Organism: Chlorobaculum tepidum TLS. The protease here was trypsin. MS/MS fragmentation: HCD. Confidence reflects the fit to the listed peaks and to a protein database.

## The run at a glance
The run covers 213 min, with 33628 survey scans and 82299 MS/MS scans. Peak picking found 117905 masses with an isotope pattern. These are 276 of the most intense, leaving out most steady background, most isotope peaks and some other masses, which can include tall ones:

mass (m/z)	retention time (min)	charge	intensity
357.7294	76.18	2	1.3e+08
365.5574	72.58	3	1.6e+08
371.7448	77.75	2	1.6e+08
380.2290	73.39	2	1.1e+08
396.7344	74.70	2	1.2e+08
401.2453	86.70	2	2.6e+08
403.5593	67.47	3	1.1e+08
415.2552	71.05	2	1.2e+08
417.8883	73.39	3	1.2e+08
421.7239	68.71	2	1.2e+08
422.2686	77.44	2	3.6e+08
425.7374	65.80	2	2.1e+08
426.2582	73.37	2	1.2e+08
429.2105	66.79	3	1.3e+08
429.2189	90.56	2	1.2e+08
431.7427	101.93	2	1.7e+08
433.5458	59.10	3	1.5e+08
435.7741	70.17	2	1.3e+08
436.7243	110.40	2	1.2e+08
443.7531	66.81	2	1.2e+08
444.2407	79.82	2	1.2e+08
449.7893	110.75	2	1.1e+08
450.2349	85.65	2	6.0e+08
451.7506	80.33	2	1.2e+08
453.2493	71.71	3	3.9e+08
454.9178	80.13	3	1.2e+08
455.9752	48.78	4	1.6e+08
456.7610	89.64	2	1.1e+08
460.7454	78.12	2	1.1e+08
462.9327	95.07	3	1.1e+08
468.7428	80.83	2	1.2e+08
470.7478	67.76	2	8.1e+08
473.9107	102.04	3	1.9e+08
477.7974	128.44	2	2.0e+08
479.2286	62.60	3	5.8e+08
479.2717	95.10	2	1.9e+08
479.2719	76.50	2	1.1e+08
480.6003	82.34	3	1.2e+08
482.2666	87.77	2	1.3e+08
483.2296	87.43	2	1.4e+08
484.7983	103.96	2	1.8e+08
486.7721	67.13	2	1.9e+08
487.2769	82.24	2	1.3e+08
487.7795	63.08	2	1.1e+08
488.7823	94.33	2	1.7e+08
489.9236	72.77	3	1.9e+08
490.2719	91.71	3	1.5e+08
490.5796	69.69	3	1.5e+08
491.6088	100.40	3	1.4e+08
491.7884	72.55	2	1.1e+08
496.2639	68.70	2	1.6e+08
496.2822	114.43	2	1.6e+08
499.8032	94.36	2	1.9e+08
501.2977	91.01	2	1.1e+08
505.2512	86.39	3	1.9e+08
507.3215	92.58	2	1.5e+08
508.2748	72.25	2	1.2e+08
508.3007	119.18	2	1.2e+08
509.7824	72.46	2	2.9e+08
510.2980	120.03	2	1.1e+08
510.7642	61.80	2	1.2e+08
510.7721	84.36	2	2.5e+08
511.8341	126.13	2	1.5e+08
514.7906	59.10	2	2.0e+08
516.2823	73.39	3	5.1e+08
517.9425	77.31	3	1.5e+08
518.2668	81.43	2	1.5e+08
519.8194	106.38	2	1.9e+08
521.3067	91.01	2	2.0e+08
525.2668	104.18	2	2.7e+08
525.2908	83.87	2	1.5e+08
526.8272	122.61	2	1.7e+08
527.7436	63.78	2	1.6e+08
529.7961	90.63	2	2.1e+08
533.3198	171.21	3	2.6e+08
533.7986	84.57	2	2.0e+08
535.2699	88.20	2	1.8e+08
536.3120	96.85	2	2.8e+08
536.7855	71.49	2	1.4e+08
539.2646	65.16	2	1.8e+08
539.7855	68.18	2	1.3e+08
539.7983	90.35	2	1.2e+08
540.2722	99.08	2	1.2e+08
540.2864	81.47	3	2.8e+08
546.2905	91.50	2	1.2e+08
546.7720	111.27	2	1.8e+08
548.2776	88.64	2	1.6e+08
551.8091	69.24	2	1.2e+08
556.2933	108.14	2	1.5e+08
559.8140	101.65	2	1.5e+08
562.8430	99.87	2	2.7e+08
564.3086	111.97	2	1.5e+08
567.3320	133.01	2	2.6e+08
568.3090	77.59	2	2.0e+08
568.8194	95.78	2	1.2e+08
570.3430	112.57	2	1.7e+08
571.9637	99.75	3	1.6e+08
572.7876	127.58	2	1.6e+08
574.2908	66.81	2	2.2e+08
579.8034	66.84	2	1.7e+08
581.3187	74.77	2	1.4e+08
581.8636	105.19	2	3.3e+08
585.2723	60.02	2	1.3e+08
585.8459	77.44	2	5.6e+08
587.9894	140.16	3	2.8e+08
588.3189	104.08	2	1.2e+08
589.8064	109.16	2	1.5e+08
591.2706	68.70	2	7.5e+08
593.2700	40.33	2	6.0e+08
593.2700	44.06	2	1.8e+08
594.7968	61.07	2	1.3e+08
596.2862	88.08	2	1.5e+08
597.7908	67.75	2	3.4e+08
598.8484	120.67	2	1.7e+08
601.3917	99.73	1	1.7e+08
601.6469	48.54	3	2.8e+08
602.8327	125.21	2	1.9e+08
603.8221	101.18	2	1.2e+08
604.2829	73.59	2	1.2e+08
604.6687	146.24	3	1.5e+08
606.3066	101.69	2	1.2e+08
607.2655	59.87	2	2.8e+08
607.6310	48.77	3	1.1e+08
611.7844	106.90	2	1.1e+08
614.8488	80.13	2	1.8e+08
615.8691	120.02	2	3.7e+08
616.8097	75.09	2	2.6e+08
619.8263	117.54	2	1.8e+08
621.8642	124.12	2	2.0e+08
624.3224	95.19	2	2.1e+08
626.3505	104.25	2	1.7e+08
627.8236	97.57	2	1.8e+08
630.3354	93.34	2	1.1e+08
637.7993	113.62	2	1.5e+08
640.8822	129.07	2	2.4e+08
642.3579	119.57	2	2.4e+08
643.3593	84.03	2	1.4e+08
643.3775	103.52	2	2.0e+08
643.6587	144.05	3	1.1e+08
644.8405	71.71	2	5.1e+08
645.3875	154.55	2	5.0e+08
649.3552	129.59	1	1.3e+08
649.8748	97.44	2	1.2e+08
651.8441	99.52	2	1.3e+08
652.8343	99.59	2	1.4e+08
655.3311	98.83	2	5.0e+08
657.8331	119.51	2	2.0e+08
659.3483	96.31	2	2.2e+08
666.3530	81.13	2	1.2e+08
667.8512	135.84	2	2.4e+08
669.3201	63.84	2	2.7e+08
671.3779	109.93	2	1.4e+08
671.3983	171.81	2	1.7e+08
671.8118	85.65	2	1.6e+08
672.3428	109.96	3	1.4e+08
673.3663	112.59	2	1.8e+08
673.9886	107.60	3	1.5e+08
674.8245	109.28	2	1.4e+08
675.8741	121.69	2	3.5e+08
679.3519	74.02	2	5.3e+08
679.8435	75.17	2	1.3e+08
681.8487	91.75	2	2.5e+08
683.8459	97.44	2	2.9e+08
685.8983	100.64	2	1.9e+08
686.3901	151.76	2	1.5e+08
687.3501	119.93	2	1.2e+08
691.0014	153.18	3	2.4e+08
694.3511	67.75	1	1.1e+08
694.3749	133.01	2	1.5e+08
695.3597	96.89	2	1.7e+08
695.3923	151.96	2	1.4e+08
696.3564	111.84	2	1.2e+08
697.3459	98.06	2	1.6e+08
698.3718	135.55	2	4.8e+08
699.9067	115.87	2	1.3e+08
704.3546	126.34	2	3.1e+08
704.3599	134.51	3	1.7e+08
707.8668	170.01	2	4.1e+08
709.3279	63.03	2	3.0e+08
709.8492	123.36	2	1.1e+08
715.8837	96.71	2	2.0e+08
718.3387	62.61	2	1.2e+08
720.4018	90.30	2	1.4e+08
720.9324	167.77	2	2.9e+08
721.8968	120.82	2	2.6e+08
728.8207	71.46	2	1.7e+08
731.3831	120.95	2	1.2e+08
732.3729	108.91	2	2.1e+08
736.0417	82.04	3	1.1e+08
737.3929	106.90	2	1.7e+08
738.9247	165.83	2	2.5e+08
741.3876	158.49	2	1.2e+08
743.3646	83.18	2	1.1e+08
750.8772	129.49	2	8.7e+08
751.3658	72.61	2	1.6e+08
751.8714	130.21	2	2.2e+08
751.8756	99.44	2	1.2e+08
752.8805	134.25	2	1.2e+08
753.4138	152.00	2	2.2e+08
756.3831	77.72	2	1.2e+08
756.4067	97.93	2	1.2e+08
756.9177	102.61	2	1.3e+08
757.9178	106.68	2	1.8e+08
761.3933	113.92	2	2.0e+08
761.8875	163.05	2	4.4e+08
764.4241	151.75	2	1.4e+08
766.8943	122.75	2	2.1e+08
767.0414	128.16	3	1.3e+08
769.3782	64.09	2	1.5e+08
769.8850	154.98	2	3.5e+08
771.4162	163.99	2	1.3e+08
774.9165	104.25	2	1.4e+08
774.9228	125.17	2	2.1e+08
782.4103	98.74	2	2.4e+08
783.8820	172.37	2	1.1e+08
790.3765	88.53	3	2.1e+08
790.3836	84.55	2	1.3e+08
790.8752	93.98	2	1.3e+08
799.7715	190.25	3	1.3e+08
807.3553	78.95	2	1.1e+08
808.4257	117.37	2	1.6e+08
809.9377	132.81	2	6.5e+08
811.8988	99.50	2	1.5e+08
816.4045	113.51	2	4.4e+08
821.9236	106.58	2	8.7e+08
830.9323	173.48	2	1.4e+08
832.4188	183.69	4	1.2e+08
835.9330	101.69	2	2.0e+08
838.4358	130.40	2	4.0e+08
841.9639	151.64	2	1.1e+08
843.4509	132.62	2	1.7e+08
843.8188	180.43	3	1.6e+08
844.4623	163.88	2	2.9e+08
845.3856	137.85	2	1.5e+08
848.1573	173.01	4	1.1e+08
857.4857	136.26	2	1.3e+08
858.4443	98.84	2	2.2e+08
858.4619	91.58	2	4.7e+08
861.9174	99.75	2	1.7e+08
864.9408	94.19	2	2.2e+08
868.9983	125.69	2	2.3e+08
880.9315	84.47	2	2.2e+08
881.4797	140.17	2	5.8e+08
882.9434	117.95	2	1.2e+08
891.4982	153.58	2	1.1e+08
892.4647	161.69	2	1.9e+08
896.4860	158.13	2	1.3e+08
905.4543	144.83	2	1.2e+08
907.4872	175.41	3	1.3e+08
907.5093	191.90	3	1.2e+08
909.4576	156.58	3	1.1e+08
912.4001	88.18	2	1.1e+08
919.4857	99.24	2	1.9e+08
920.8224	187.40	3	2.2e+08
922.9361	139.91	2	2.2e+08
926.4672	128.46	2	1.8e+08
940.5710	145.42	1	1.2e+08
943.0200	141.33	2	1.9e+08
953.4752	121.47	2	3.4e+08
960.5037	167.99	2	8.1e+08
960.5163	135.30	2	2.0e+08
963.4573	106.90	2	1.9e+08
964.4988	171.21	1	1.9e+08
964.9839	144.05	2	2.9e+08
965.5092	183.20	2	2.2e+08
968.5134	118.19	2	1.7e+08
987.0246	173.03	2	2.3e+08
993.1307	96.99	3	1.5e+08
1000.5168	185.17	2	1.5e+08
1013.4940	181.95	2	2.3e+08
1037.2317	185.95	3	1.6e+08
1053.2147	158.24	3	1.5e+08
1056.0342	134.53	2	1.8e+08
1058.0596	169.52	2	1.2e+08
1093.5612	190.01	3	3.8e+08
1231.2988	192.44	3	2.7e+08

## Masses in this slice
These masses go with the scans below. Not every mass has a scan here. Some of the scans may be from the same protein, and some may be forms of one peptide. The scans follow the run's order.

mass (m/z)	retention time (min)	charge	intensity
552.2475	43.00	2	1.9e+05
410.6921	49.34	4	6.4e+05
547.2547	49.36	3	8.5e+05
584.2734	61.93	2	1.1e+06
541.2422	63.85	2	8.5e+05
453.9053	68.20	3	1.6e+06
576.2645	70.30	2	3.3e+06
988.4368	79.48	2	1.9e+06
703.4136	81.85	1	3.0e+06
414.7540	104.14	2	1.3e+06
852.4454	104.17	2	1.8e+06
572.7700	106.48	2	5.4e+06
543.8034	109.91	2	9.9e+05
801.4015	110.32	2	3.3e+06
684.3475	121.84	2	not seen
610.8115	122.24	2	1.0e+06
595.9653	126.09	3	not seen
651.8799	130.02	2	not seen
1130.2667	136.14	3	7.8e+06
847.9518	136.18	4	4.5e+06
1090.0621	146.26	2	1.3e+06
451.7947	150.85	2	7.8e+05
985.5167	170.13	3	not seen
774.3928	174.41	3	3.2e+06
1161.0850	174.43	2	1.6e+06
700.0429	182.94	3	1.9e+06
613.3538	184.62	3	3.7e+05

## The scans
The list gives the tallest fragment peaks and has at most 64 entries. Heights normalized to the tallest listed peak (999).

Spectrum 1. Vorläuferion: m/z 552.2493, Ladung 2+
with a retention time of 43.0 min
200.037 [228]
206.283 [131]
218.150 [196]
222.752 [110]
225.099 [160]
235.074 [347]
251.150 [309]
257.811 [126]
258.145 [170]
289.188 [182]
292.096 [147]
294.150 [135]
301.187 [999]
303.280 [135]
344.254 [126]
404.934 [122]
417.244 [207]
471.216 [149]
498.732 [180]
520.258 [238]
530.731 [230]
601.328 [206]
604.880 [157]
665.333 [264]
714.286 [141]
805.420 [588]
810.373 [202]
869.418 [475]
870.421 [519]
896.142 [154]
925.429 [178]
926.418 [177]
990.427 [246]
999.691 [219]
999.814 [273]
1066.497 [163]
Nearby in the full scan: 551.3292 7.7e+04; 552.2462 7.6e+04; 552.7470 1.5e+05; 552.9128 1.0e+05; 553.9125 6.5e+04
Best hit: SM(+15.99)GFM(+15.99)TGAAAK, probability 99%
Protein: DNA ligase (ligA, Q8KF74)
Fragment matches:
218.150 y2
235.074 b2
289.188 y3
292.096 b3
417.244 y5
601.328 y7-CH4SO
665.333 y7
805.420 y9-CH4SO
869.418 y9
870.421 y9 iso1

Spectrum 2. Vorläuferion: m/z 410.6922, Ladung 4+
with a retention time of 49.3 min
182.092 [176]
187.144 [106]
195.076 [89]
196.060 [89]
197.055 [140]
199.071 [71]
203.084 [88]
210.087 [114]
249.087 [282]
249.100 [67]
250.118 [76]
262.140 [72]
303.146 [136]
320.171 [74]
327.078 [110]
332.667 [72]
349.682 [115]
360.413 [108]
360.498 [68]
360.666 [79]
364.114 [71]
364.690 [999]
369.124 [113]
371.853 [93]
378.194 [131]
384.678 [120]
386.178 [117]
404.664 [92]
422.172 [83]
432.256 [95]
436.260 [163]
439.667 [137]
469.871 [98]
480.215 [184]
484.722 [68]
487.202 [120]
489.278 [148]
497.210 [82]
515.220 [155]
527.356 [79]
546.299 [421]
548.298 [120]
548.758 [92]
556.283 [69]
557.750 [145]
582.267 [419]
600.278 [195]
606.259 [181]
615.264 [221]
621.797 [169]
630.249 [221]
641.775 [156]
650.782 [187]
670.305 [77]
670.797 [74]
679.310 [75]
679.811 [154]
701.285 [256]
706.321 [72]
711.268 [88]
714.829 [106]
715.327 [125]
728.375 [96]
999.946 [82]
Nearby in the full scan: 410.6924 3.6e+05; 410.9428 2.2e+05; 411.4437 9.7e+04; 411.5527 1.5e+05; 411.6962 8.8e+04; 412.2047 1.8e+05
Best hit: NPADENRDYRFDK, probability 99%
Protein: Muramoyltetrapeptide carboxypeptidase, putative (CT2236, Q8KAC7)
Fragment matches:
195.076 b2-NH3
262.140 y2
364.690 y5++
371.853 y8+++
386.178 int. NRD
515.220 int. DENR
548.758 y8-NH3++
582.267 int. DYRF
621.797 y9++
670.305 y10-H2O++
670.797 y10-NH3++
679.310 y10++
706.321 y11-NH3++
714.829 y11++
715.327 y11++ iso1
728.375 y5

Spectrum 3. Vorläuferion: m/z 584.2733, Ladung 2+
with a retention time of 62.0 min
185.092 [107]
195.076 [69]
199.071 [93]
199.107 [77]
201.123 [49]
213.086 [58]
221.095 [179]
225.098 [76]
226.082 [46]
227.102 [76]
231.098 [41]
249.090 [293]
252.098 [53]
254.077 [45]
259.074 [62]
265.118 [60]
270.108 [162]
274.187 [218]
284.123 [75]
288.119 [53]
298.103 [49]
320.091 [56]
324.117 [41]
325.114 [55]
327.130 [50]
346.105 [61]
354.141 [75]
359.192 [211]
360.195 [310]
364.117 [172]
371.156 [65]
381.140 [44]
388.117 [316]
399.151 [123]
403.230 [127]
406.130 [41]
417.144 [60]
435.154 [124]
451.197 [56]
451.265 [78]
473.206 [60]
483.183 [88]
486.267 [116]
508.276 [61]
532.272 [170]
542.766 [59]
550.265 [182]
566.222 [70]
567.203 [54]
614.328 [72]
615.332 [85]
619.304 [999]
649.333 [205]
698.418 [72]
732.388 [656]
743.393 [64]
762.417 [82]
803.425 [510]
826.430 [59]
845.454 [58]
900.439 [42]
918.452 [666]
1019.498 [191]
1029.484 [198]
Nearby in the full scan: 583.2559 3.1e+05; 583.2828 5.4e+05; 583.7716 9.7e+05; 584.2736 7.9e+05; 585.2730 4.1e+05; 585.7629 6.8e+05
Best hit: M(+15.99)TDALSEEVR picked at isotope +1, probability 90%
Protein: 3-oxoacyl-[acyl-carrier-protein] reductase (fabG, Q8KAP0)
Fragment matches:
185.092 b2-CH4SO
201.123 int. LS
221.095 a2
249.090 b2
270.108 int. TDA-H2O
274.187 y2
288.119 int. TDA
346.105 b3-H2O
364.117 b3
371.156 b4-CH4SO
403.230 y3
417.144 b4-H2O
435.154 b4
532.272 y4
619.304 y5
732.388 y6
803.425 y7
900.439 y8-H2O
918.452 y8
1019.498 y9

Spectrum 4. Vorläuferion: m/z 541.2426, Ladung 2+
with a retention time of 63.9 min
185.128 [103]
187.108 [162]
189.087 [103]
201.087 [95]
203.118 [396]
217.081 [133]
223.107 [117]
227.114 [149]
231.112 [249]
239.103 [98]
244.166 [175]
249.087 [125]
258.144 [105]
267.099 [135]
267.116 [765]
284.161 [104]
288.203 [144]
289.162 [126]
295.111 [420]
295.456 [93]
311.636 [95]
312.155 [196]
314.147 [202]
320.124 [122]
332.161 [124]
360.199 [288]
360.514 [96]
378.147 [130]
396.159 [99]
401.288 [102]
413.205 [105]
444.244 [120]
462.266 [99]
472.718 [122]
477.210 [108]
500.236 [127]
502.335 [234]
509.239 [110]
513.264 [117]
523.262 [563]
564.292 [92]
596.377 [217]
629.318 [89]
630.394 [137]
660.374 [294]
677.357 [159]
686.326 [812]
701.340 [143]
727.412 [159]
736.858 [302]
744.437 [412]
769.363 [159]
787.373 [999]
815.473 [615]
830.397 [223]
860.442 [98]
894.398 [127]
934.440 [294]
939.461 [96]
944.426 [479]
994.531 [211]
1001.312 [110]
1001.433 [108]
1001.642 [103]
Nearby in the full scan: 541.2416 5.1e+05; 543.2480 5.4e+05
Best hit: M(+15.99)FTYYANR, probability 99%
Protein: Muramoyltetrapeptide carboxypeptidase, putative (CT2236, Q8KAC7)
Fragment matches:
231.112 b2-CH4SO
267.116 a2
289.162 y2
295.111 b2
332.161 b3-CH4SO
360.199 y3
378.147 b3-H2O
396.159 b3
509.239 prec-CH4SO++
523.262 y4
686.326 y5
769.363 y6-H2O
787.373 y6
934.440 y7

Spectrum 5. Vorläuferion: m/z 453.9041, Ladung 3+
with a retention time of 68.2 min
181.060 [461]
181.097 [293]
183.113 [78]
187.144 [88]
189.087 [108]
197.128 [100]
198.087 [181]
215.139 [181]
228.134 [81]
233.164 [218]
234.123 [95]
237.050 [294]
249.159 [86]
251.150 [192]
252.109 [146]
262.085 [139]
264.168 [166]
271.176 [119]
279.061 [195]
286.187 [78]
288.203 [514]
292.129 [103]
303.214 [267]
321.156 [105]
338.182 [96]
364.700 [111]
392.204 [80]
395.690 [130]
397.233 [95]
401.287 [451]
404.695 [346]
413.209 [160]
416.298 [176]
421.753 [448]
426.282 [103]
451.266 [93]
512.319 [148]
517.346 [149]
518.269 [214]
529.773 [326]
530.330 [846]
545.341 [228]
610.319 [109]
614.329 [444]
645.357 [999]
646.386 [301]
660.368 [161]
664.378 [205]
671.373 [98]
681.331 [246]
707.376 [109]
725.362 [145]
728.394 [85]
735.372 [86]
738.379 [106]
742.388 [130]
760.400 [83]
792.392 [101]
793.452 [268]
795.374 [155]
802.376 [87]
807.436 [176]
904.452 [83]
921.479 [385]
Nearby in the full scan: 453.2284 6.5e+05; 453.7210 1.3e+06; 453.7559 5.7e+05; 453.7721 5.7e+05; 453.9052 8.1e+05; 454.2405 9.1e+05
Best hit: STLHNFDEIKR, probability 99%
Protein: DNA ligase (ligA, Q8KF74)
Fragment matches:
189.087 b2
264.168 y4-H2O++
286.187 y2-NH3
303.214 y2
416.298 y3
529.773 y8++
545.341 y4
660.368 y5
807.436 y6
904.452 y7-NH3
921.479 y7
Likely also present: NM(+15.99)DEILR, 2+, precursor 453.72. Ions: b2 262.085, y2 288.203, y3 401.287, y4 530.330, y5 645.357, y6 792.392

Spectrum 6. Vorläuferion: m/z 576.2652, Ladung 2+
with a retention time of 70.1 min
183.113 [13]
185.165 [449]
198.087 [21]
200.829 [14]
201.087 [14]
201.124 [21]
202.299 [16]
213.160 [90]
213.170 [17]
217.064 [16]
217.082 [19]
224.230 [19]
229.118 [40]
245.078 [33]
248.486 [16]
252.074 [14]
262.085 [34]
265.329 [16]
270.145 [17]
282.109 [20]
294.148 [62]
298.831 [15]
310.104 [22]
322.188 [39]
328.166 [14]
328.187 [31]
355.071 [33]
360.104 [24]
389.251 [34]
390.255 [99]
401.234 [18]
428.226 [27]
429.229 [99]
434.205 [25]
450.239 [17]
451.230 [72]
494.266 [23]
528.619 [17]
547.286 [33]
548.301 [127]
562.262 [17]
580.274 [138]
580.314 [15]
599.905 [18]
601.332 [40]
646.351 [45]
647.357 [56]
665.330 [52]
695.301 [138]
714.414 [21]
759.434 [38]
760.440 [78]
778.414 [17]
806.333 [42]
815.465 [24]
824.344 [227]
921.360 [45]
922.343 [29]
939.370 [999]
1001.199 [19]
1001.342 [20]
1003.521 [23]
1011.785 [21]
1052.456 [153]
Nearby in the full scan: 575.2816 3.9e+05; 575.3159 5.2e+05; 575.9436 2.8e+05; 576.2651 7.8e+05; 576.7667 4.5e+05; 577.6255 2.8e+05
Best hit: VIDEDEFER, probability 99%
Protein: DNA ligase (ligA, Q8KF74)
Fragment matches:
185.165 a2
201.124 int. ID-CO
213.160 b2
217.082 int. DE-CO
229.118 int. ID
245.078 int. DE
328.187 b3
360.104 int. DED
434.205 y3-NH3
451.230 y3
562.262 y4-H2O
580.274 y4
695.301 y5
806.333 y6-H2O
824.344 y6
921.360 y7-H2O
922.343 y7-NH3
939.370 y7
1052.456 y8

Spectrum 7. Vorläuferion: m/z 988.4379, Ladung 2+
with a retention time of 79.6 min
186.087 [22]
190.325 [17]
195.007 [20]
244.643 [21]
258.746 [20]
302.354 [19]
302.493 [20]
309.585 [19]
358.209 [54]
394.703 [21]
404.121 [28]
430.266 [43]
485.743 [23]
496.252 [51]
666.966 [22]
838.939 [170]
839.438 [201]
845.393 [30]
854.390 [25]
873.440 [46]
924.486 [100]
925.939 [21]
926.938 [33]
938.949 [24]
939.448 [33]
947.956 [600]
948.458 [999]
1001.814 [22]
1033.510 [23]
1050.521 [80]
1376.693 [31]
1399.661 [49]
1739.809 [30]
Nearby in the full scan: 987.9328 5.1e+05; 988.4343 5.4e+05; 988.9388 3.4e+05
Best hit: unassigned

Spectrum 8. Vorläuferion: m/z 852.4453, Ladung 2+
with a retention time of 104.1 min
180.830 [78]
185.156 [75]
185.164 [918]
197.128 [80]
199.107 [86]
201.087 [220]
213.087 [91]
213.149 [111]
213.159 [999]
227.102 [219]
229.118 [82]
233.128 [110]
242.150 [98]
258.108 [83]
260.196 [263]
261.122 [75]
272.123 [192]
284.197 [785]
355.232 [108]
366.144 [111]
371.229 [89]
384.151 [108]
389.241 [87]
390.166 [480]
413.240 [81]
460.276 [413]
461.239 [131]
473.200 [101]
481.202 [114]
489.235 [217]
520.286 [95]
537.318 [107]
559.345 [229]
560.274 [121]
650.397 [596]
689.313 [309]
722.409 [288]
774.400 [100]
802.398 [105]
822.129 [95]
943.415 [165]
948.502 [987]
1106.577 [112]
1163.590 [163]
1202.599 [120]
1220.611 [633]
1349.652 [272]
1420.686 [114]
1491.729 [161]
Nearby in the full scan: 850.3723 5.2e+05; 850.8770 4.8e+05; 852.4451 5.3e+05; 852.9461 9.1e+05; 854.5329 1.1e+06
Best hit: LVAAEGGGTPEYVAELK, probability 99%
Protein: DNA ligase (ligA, Q8KF74)
Fragment matches:
185.164 a2
199.107 int. TP
201.087 int. AE
213.159 b2
227.102 int. PE
242.150 int. VAA
258.108 int. AEG
260.196 y2
272.123 int. AAE
284.197 b3
355.232 b4
371.229 y3-H2O
389.241 y3
390.166 int. PEY
413.240 int. VAEL
460.276 y4
489.235 int. PEYV
559.345 y5
560.274 int. PEYVA
689.313 int. PEYVAE
722.409 y6
948.502 y8
1106.577 y10
1163.590 y11
1202.599 y12-H2O
1220.611 y12
1349.652 y13
1420.686 y14
1491.729 y15

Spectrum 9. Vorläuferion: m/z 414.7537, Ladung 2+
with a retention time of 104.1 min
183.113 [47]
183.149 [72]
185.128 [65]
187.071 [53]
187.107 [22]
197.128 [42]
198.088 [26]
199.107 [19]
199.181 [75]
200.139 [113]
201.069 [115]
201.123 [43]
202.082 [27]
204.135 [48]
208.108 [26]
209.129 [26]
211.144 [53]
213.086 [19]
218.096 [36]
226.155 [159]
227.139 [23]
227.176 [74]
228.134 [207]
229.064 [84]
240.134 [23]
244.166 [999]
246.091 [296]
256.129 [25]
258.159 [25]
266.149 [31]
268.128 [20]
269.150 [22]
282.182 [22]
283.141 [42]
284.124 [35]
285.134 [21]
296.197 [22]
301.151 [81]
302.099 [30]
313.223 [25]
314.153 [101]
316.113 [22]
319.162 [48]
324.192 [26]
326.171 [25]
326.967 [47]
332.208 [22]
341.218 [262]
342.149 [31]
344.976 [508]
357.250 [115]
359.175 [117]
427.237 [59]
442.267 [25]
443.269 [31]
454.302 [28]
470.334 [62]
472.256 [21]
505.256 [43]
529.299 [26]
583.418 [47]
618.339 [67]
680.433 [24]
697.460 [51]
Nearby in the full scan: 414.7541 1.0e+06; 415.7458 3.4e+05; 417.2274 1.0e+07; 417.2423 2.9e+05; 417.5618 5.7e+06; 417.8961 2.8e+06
Best hit: MNILIPK, probability 99%
Protein: Muramoyltetrapeptide carboxypeptidase, putative (CT2236, Q8KAC7)
Fragment matches:
218.096 a2
226.155 y2-H2O
227.139 y2-NH3
229.064 b2-NH3
244.166 y2
246.091 b2
341.218 int. NIL
342.149 b3-NH3
357.250 y3
359.175 b3
454.302 int. NILI
470.334 y4
472.256 b4
583.418 y5
680.433 y6-NH3
697.460 y6

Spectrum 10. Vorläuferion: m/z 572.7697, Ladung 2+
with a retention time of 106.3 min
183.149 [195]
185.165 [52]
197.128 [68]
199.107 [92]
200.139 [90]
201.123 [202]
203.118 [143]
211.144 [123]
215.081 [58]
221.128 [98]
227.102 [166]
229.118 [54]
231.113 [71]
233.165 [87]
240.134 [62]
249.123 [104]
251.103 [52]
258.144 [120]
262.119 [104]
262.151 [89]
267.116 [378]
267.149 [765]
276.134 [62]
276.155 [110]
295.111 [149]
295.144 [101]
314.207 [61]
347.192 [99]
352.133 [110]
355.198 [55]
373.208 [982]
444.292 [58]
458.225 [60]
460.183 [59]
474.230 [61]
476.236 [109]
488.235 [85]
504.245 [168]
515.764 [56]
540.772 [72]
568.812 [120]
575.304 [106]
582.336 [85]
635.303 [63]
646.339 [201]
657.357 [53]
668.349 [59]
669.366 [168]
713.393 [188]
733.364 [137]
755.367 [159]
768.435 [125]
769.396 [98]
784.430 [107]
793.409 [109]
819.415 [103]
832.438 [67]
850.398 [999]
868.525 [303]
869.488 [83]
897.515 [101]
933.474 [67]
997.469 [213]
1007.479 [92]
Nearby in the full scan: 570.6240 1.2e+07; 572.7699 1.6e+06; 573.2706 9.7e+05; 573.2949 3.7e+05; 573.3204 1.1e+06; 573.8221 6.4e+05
Best hit: FFGGTFDPEK, probability 90%; alternatively M(+15.99)FGFAVEAEK, probability 10%
More than one sequence is compatible with the scan.
Protein: DUF4177 domain-containing protein (CT0485, Q8KF47)
Fragment matches (first sequence):
258.144 y2-H2O
262.119 int. FGG
267.149 a2
276.155 y2
295.144 b2
355.198 y3-H2O
373.208 y3
488.235 y4
635.303 y5
850.398 y8
997.469 y9
Likely also present: TFIAPGDGVIR, 2+, precursor 573.32. Ions: b2 249.123, y4 444.292, y7 713.393, y8 784.430, y9 897.515

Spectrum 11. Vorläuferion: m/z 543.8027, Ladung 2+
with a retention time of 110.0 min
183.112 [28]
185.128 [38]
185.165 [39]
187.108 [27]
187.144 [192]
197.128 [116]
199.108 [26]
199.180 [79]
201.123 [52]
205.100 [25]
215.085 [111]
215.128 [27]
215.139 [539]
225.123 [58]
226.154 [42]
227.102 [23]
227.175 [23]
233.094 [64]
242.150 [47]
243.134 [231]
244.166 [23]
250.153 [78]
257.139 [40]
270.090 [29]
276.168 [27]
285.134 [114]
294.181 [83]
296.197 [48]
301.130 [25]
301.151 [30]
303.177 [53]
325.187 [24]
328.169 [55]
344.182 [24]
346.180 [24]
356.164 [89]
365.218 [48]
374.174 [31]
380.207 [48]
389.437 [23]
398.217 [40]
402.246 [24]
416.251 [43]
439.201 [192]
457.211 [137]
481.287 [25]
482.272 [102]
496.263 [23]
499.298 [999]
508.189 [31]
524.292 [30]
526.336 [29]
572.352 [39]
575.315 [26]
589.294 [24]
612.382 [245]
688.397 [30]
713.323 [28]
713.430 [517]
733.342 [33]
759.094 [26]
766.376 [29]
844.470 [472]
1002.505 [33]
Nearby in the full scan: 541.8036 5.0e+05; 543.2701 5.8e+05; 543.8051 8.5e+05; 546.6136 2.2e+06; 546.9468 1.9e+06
Best hit: ELMTLPVGAR, probability 99%
Protein: Muramoyltetrapeptide carboxypeptidase, putative (CT2236, Q8KAC7)
Fragment matches:
197.128 int. PV
205.100 int. MT-CO
215.085 int. MT-H2O
215.139 a2
225.123 b2-H2O
233.094 int. MT
243.134 b2
250.153 y5++
303.177 y3
325.187 int. PVGA
346.180 a3
356.164 b3-H2O
374.174 b3
402.246 y4
457.211 b4-H2O
482.272 y5-NH3
499.298 y5
612.382 y6
713.430 y7
844.470 y8

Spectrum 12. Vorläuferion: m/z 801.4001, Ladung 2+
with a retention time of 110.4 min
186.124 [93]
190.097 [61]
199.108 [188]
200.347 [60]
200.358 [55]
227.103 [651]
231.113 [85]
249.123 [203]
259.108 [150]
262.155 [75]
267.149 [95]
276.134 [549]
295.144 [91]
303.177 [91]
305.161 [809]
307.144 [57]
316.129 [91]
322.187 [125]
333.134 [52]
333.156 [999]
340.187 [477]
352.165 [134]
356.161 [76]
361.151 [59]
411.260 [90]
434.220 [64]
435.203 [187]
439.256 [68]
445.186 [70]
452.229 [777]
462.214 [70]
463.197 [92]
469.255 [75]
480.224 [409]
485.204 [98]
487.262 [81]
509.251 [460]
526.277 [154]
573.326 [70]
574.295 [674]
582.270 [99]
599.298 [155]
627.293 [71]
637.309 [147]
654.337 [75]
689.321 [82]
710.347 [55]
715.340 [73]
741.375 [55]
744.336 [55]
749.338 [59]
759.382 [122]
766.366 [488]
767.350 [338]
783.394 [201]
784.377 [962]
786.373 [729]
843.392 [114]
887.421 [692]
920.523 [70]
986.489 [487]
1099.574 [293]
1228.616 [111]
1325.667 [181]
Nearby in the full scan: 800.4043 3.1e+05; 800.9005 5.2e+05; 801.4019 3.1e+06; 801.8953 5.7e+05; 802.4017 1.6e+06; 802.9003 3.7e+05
Best hit: EFPELVTPDSPSQR, probability 90%
Protein: DNA ligase (ligA, Q8KF74)
Fragment matches:
249.123 a2
259.108 b2-H2O
303.177 y2
340.187 int. PEL
356.161 b3-H2O
411.260 int. LVTP
439.256 int. PELV
469.255 y4-H2O
485.204 b4-H2O
487.262 y4
574.295 y5
654.337 y12-H2O++
689.321 y6
786.373 y7
887.421 y8
986.489 y9
1099.574 y10
1228.616 y11
1325.667 y12

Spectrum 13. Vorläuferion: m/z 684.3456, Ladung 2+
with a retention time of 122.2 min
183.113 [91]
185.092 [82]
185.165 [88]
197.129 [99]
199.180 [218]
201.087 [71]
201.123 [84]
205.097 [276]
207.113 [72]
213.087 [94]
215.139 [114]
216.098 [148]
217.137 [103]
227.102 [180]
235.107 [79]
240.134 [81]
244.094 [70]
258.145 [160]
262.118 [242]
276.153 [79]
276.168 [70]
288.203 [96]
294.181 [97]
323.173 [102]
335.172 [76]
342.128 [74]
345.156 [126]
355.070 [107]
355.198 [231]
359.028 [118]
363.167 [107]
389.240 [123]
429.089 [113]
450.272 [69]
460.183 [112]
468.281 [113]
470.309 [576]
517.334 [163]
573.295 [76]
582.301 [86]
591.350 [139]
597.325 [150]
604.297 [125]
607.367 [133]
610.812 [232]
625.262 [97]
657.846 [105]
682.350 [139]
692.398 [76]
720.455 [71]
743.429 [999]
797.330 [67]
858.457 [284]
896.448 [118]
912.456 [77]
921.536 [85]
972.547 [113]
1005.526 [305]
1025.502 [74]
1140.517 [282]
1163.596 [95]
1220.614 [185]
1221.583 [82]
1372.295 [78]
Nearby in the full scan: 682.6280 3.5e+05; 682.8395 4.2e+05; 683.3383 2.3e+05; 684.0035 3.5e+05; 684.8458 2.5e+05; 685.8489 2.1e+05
Best hit: FGGTFDPEKLEK, probability 99%
Protein: DUF4177 domain-containing protein (CT0485, Q8KF47)
Fragment matches:
185.092 int. DP-CO
205.097 b2
213.087 int. DP
216.098 int. GGT
227.102 int. PE
258.145 y2-H2O
262.118 b3
276.153 y2
335.172 a4
342.128 int. DPE
345.156 b4-H2O
355.198 int. PEK
363.167 b4
389.240 y3
468.281 int. PEKL
517.334 y4
573.295 y10-H2O++
582.301 y10++
597.325 int. PEKLE
610.812 y11++
625.262 b6
743.429 y6
858.457 y7
1005.526 y8
1163.596 y10
1220.614 y11
1221.583 b11

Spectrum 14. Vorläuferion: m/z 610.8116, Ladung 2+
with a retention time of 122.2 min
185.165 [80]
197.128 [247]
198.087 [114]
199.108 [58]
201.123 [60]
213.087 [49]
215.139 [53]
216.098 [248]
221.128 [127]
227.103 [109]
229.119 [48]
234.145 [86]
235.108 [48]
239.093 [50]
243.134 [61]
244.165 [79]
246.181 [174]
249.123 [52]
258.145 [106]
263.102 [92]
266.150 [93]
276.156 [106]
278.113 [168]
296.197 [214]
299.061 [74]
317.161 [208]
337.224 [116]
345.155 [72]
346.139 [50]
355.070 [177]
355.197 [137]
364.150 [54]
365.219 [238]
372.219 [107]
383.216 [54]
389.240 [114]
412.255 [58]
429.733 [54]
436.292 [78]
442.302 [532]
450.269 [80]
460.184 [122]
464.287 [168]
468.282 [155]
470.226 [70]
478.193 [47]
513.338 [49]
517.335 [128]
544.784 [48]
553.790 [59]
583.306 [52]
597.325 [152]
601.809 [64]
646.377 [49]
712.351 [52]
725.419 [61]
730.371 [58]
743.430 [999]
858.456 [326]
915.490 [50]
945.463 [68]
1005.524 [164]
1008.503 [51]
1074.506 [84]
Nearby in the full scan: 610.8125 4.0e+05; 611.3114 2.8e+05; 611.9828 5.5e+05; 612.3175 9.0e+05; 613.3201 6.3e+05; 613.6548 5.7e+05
Against scan 13, this peptide measures about 147.07 Da lighter. Shared peaks include that scan's y2, y3, y4, y6, y7 and y8. Shifted by that mass: that scan's b4 to 216.098 (b3 here), b6 to 478.193 (b5 here), b11 to 1074.506 (b10 here).
Best hit: GGTFDPEKLEK, probability 99%
Protein: DUF4177 domain-containing protein (CT0485, Q8KF47)
Fragment matches:
198.087 b3-H2O
199.108 int. PE-CO
213.087 int. DP
215.139 int. LE-CO
216.098 b3
221.128 int. TF-CO
227.103 int. PE
235.108 int. FD-CO
243.134 int. LE
249.123 int. TF
258.145 y2-H2O
263.102 int. FD
276.156 y2
345.155 b4-H2O
346.139 int. TFD-H2O
355.197 int. PEK
364.150 int. TFD
372.219 y6++
389.240 y3
429.733 y7++
460.184 b5-H2O
468.282 int. PEKL
470.226 int. DPEK
478.193 b5
517.335 y4
544.784 y9-H2O++
553.790 y9++
597.325 int. PEKLE
601.809 prec-H2O++
646.377 y5
725.419 y6-H2O
743.430 y6
858.456 y7
945.463 b9
1005.524 y8
1074.506 b10

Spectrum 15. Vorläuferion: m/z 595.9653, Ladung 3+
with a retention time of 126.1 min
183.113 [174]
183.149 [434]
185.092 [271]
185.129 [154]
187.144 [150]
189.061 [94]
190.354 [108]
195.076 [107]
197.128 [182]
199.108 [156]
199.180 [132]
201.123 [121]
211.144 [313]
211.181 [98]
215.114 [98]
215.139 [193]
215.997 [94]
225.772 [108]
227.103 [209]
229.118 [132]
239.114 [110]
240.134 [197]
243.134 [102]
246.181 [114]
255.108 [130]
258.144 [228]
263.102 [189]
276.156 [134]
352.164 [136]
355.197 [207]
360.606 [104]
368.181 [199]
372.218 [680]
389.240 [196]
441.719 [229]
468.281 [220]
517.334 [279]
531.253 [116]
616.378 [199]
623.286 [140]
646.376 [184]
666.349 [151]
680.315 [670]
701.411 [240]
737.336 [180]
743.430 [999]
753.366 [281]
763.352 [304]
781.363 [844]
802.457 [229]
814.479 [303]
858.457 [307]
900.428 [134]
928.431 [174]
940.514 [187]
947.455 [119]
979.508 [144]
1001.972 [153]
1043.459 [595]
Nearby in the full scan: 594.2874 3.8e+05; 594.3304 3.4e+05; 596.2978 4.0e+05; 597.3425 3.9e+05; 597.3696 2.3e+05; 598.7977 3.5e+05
Compared with scan 13, the neutral mass is about 418.20 Da heavier. The peaks in common include scan 13's y2, y3, y4, y6 and y7. Moved by the same mass: scan 13's b3 to 680.315 (b6 here), b4 to 781.363 (b7 here), b6 to 1043.459 (b9 here).
Best hit: DRFFGGTFDPEKLEK, probability 99%
Protein: DUF4177 domain-containing protein (CT0485, Q8KF47)
Fragment matches:
199.108 int. PE-CO
215.139 int. LE-CO
227.103 int. PE
243.134 int. LE
255.108 b2-NH3
258.144 y2-H2O
263.102 int. FD
276.156 y2
352.164 int. FFG
355.197 int. PEK
372.218 y6++
389.240 y3
468.281 int. PEKL
517.334 y4
646.376 y5
680.315 b6
743.430 y6
753.366 a7
763.352 b7-H2O
781.363 b7
858.457 y7
928.431 b8
1043.459 b9

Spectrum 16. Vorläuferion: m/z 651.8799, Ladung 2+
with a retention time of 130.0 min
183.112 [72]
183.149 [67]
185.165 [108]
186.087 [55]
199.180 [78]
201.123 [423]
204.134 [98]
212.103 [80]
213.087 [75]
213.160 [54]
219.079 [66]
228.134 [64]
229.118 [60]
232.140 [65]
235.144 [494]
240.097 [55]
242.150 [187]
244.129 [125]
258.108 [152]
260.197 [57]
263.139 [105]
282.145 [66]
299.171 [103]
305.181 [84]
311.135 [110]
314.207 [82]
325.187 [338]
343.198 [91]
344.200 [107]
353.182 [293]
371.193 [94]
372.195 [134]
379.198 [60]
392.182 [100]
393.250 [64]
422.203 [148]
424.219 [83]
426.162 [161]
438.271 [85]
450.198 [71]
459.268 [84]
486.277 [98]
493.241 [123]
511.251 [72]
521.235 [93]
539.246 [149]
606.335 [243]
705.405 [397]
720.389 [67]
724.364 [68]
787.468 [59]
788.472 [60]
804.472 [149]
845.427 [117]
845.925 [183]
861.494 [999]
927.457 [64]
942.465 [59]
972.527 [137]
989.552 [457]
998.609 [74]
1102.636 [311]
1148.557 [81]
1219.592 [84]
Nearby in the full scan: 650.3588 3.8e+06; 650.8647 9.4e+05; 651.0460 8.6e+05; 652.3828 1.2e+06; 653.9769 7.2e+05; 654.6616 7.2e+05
Best hit: TVLQGVVFQVGR, probability 99%
Protein: DNA ligase (ligA, Q8KF74)
Fragment matches:
183.112 b2-H2O
201.123 b2
232.140 y2
299.171 int. LQG
314.207 b3
459.268 y4
606.335 y5
705.405 y6
804.472 y7
861.494 y8
972.527 y9-NH3
989.552 y9
1102.636 y10

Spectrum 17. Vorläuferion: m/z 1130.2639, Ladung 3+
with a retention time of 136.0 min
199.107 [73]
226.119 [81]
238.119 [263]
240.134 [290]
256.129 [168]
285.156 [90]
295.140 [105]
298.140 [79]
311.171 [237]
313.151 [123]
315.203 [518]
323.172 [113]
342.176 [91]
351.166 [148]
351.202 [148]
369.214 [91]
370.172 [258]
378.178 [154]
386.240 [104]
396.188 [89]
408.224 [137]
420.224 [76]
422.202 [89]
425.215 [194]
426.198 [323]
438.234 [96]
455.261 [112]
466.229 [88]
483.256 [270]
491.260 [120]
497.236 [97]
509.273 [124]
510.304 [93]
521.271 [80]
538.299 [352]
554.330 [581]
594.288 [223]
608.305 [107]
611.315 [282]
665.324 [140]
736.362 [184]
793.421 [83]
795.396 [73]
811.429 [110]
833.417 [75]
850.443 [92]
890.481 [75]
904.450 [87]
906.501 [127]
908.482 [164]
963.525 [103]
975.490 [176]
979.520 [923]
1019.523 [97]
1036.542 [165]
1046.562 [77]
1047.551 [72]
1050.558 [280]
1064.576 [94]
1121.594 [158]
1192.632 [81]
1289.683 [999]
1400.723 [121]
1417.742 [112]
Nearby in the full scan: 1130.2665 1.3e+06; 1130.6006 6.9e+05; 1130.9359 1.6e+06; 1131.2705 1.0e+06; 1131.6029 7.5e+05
Best hit: SAPASLPVNNLPQSLPTGNIQPAAAPAEQPAAPAK, probability 90%
Protein: Protein-export membrane protein SecG (CT0737, Q8KEF2)
Fragment matches:
199.107 int. PT
226.119 int. PQ
238.119 b3-H2O
240.134 int. APA
256.129 b3
285.156 int. GNI
295.140 int. PQS-H2O
298.140 int. PAE
311.171 int. PVN
313.151 int. PQS
315.203 y3
342.176 int. NNL
369.214 y4-NH3
370.172 int. PTGN
386.240 y4
396.188 b5-H2O
408.224 int. PAAAP
425.215 int. PVNN
426.198 int. PAEQ
483.256 int. PTGNI
509.273 b6-H2O
538.299 int. PVNNL
554.330 y6
594.288 int. PAEQPA
611.315 int. PTGNIQ
793.421 y8-H2O
811.429 y8
979.520 y10
1046.562 b11-H2O
1047.551 b11-NH3
1050.558 y11
1064.576 b11
1121.594 y12
1192.632 y13
1289.683 b13
1400.723 y15-NH3
1417.742 y15

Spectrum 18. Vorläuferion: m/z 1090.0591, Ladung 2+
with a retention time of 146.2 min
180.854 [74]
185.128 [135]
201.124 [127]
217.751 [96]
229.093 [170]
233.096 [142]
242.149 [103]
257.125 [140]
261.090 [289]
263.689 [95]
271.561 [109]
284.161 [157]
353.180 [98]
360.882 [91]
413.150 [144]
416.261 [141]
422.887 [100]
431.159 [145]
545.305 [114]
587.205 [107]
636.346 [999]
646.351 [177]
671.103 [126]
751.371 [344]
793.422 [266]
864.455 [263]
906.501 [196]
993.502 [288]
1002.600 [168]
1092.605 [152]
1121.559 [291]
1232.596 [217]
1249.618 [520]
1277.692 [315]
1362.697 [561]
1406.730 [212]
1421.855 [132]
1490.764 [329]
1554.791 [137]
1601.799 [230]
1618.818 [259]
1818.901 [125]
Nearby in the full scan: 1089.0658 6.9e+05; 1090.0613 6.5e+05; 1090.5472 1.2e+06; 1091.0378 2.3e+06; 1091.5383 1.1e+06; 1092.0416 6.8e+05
Best hit: ALVNNNFEGQSVIFTGALER, probability 90%
Protein: DNA ligase (ligA, Q8KF74)
Fragment matches:
185.128 b2
545.305 y5
646.351 y6
793.422 y7
906.501 y8
1092.605 y10
1277.692 y12
1406.730 y13
Likely also present: METSIQQLQQEIDGYQIR, 2+, precursor 1090.54. Ions: b2 261.090, y3 416.261, y5 636.346, y6 751.371, y7 864.455, y8 993.502, y9 1121.559, y10 1249.618, y11 1362.697, y12 1490.764, y13 1618.818

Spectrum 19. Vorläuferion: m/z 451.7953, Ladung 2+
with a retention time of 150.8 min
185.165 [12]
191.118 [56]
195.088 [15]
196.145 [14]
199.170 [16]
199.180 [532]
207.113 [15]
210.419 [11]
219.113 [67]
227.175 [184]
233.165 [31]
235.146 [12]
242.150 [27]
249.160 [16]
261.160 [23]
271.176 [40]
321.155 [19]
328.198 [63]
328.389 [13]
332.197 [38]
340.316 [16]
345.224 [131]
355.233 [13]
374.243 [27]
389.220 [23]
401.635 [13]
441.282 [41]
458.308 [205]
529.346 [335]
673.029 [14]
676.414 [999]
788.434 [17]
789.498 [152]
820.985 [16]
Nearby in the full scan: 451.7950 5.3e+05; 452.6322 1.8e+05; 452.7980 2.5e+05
Best hit: LLFALGIR, probability 99%
Protein: DNA ligase (ligA, Q8KF74)
Fragment matches:
191.118 int. FA-CO
199.180 a2
219.113 int. FA
227.175 b2
233.165 int. LF-CO
242.150 int. ALG
261.160 int. LF
271.176 y2-NH3
328.198 y3-NH3
332.197 int. LFA
345.224 y3
355.233 int. ALGI
374.243 b3
389.220 int. FALG
441.282 y4-NH3
458.308 y4
529.346 y5
676.414 y6
789.498 y7

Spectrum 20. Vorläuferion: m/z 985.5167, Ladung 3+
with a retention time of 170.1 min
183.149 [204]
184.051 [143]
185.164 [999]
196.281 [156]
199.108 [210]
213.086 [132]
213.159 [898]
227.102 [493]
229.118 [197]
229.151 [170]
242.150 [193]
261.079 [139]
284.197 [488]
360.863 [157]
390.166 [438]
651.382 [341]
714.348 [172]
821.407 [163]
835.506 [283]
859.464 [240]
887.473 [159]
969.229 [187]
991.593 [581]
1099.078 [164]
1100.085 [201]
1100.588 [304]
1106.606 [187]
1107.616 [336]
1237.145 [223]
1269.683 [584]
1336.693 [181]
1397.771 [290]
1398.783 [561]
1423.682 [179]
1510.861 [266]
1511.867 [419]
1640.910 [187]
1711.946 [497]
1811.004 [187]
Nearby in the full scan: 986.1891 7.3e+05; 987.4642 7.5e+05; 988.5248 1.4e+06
Compared with scan 8, the neutral mass is about 1250.65 Da heavier. Shared peaks include scan 8's b2 and b3. Shifted by that mass: that scan's y2 to 1510.861 (y13 here).
Best hit: LVAAEGGGTPEYVAELKYDGVAISLLYR, probability 90%
Protein: DNA ligase (ligA, Q8KF74)
Fragment matches:
185.164 a2
199.108 int. TP
213.159 b2
227.102 int. PE
242.150 int. VAA
284.197 b3
390.166 int. PEY
651.382 y5
835.506 y7
991.593 y9
1100.085 y19++
1100.588 y19++ iso1
1269.683 y11
1397.771 y12
1510.861 y13
1511.867 y13 iso1

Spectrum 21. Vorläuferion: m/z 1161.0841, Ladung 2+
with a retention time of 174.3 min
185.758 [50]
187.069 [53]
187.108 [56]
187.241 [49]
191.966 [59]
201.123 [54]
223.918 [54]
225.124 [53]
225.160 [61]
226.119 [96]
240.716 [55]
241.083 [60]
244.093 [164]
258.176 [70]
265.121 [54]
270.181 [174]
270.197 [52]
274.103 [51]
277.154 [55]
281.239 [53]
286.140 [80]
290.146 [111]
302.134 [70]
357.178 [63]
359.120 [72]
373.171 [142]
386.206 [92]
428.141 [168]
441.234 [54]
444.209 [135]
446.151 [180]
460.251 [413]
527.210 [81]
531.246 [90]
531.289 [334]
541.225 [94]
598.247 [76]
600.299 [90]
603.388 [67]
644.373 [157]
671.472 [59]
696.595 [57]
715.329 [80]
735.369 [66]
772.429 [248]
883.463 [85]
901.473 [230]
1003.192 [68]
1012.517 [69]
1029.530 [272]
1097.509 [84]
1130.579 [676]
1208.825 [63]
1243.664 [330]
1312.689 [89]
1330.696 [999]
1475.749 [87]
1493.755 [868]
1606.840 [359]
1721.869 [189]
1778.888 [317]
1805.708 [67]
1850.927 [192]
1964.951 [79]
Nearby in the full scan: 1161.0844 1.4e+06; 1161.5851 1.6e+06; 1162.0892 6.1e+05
Best hit: GLVSDAGDLYSLTQEQLAGLDR, probability 99%
Protein: DNA ligase (ligA, Q8KF74)
Fragment matches:
187.069 int. DA
187.108 int. VS
201.123 int. SL
244.093 int. DAG
270.181 b3
274.103 int. SDA
277.154 int. LY
286.140 int. GDL
290.146 y2
302.134 int. VSD
357.178 int. AGDL
359.120 int. DAGD
373.171 int. VSDA
386.206 y3-NH3
460.251 y4
531.289 y5
600.299 b7
644.373 y6
715.329 b8
772.429 y7
883.463 y8-H2O
901.473 y8
1029.530 y9
1130.579 y10
1243.664 y11
1312.689 y12-H2O
1330.696 y12
1475.749 y13-H2O
1493.755 y13
1606.840 y14
1721.869 y15
1778.888 y16
1964.951 y18

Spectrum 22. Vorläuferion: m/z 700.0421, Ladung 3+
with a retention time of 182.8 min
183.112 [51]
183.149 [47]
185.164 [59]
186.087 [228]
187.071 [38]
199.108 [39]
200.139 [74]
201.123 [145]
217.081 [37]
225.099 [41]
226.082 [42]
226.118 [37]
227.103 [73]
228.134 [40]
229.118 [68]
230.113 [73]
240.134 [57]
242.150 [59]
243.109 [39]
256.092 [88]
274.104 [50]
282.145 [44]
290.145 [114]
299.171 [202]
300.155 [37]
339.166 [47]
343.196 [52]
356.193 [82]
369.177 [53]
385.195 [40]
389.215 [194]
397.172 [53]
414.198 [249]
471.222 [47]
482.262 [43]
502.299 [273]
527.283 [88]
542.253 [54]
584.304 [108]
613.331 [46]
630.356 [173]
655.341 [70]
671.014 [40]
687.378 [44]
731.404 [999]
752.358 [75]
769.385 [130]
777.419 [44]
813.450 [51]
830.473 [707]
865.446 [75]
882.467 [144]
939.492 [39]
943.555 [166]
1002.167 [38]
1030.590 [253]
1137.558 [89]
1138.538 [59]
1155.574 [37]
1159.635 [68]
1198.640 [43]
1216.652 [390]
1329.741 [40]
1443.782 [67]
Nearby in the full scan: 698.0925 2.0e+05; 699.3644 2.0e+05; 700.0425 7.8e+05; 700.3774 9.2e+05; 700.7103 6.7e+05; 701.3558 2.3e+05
Best hit: NALDIQNLGESLVTQLVDR, probability 99%
Protein: DNA ligase (ligA, Q8KF74)
Fragment matches:
183.112 int. SL-H2O
186.087 b2
187.071 int. GE
200.139 int. NL-CO
201.123 int. SL
217.081 int. ES
228.134 int. NL
229.118 int. LD
230.113 int. TQ
242.150 int. IQ
243.109 int. QN
256.092 int. GES-H2O
274.104 int. GES
282.145 b3-NH3
290.145 y2
299.171 b3
300.155 int. ALD
343.196 int. TQL
356.193 int. IQN
389.215 y3
397.172 b4-NH3
414.198 b4
471.222 int. DIQN
502.299 y4
527.283 b5
613.331 y5-NH3
630.356 y5
655.341 b6
731.404 y6
752.358 b7-NH3
769.385 b7
777.419 y14-H2O++
813.450 y7-NH3
830.473 y7
865.446 b8-NH3
882.467 b8
939.492 b9
943.555 y8
1030.590 y9
1137.558 b11-H2O
1138.538 b11-NH3
1155.574 b11
1159.635 y10
1198.640 y11-H2O
1216.652 y11
1329.741 y12
1443.782 y13

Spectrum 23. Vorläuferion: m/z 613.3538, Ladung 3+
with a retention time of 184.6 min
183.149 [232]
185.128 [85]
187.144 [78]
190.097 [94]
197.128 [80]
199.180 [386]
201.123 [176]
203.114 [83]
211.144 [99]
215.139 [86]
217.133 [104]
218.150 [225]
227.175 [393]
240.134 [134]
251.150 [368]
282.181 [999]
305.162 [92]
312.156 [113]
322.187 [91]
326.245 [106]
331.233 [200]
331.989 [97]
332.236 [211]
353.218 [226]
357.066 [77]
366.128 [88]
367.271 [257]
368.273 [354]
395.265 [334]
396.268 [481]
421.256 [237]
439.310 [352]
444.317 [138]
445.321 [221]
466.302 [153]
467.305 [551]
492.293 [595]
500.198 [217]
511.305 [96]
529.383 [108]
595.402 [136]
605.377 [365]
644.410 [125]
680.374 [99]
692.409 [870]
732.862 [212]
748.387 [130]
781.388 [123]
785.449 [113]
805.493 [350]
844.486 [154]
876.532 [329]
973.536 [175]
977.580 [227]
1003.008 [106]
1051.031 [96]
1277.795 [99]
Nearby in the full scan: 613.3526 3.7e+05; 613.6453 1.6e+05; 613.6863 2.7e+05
Best hit: ILVGYSDITALSLAVFR, probability 99%
Protein: Muramoyltetrapeptide carboxypeptidase, putative (CT2236, Q8KAC7)
Fragment matches:
199.180 a2
227.175 b2
305.162 y2-NH3
322.187 y2
326.245 b3
366.128 int. YSD
421.256 y3
492.293 y4
605.377 y5
692.409 y6
748.387 b7
805.493 y7
876.532 y8
977.580 y9
Likely also present: LHLFIEKPITATLEEADKLIR, 4+, precursor 613.36. Ions: b2 251.150, b4 511.305, y4 529.383, y5 644.410, y7 844.486, y8 973.536

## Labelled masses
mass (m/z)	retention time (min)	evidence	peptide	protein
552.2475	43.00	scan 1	SM(+15.99)GFM(+15.99)TGAAAK	ligA
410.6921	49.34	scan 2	NPADENRDYRFDK	Muramoyltetrapeptide carboxypeptidase, putative (Q8KAC7)
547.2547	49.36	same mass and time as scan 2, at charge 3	NPADENRDYRFDK	Muramoyltetrapeptide carboxypeptidase, putative (Q8KAC7)
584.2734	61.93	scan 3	M(+15.99)TDALSEEVR picked at isotope +1	fabG
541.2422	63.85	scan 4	M(+15.99)FTYYANR	Muramoyltetrapeptide carboxypeptidase, putative (Q8KAC7)
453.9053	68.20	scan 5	STLHNFDEIKR	ligA
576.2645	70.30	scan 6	VIDEDEFER	ligA
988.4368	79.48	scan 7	not assigned	-
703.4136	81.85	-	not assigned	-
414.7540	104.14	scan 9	MNILIPK	Muramoyltetrapeptide carboxypeptidase, putative (Q8KAC7)
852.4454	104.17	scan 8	LVAAEGGGTPEYVAELK	ligA
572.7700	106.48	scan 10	FFGGTFDPEK	DUF4177 domain-containing protein (Q8KF47)
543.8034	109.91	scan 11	ELMTLPVGAR	Muramoyltetrapeptide carboxypeptidase, putative (Q8KAC7)
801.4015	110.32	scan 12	EFPELVTPDSPSQR	ligA
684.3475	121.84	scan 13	FGGTFDPEKLEK	DUF4177 domain-containing protein (Q8KF47)
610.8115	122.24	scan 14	GGTFDPEKLEK	DUF4177 domain-containing protein (Q8KF47)
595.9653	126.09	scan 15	DRFFGGTFDPEKLEK	DUF4177 domain-containing protein (Q8KF47)
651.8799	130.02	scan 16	TVLQGVVFQVGR	ligA
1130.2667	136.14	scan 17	SAPASLPVNNLPQSLPTGNIQPAAAPAEQPAAPAK	Protein-export membrane protein SecG (Q8KEF2)
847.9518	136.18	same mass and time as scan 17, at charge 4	SAPASLPVNNLPQSLPTGNIQPAAAPAEQPAAPAK	Protein-export membrane protein SecG (Q8KEF2)
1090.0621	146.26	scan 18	ALVNNNFEGQSVIFTGALER	ligA
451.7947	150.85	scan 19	LLFALGIR	ligA
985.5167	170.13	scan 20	LVAAEGGGTPEYVAELKYDGVAISLLYR	ligA
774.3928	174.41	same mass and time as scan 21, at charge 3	GLVSDAGDLYSLTQEQLAGLDR	ligA
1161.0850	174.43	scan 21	GLVSDAGDLYSLTQEQLAGLDR	ligA
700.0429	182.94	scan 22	NALDIQNLGESLVTQLVDR	ligA
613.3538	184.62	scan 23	ILVGYSDITALSLAVFR	Muramoyltetrapeptide carboxypeptidase, putative (Q8KAC7)

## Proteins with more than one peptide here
- Scans 1, 5, 6, 8, 12, 16, 18, 19, 20, 21 and 22: 11 peptides of DNA ligase (ligA, Q8KF74). These scans cover residues 50-63, 103-130, 255-265, 329-340, 363-373, 454-494, 518-525, 597-616 and 664-672 of its 674 residues.
- Scans 2, 4, 9, 11 and 23: 5 peptides of Muramoyltetrapeptide carboxypeptidase, putative (CT2236, Q8KAC7). These scans cover residues 1-7, 107-123, 247-267 and 285-294 of its 315 residues.
- Scans 10, 13, 14 and 15: 4 peptides of DUF4177 domain-containing protein (CT0485, Q8KF47). These scans cover residues 11-25 of its 63 residues.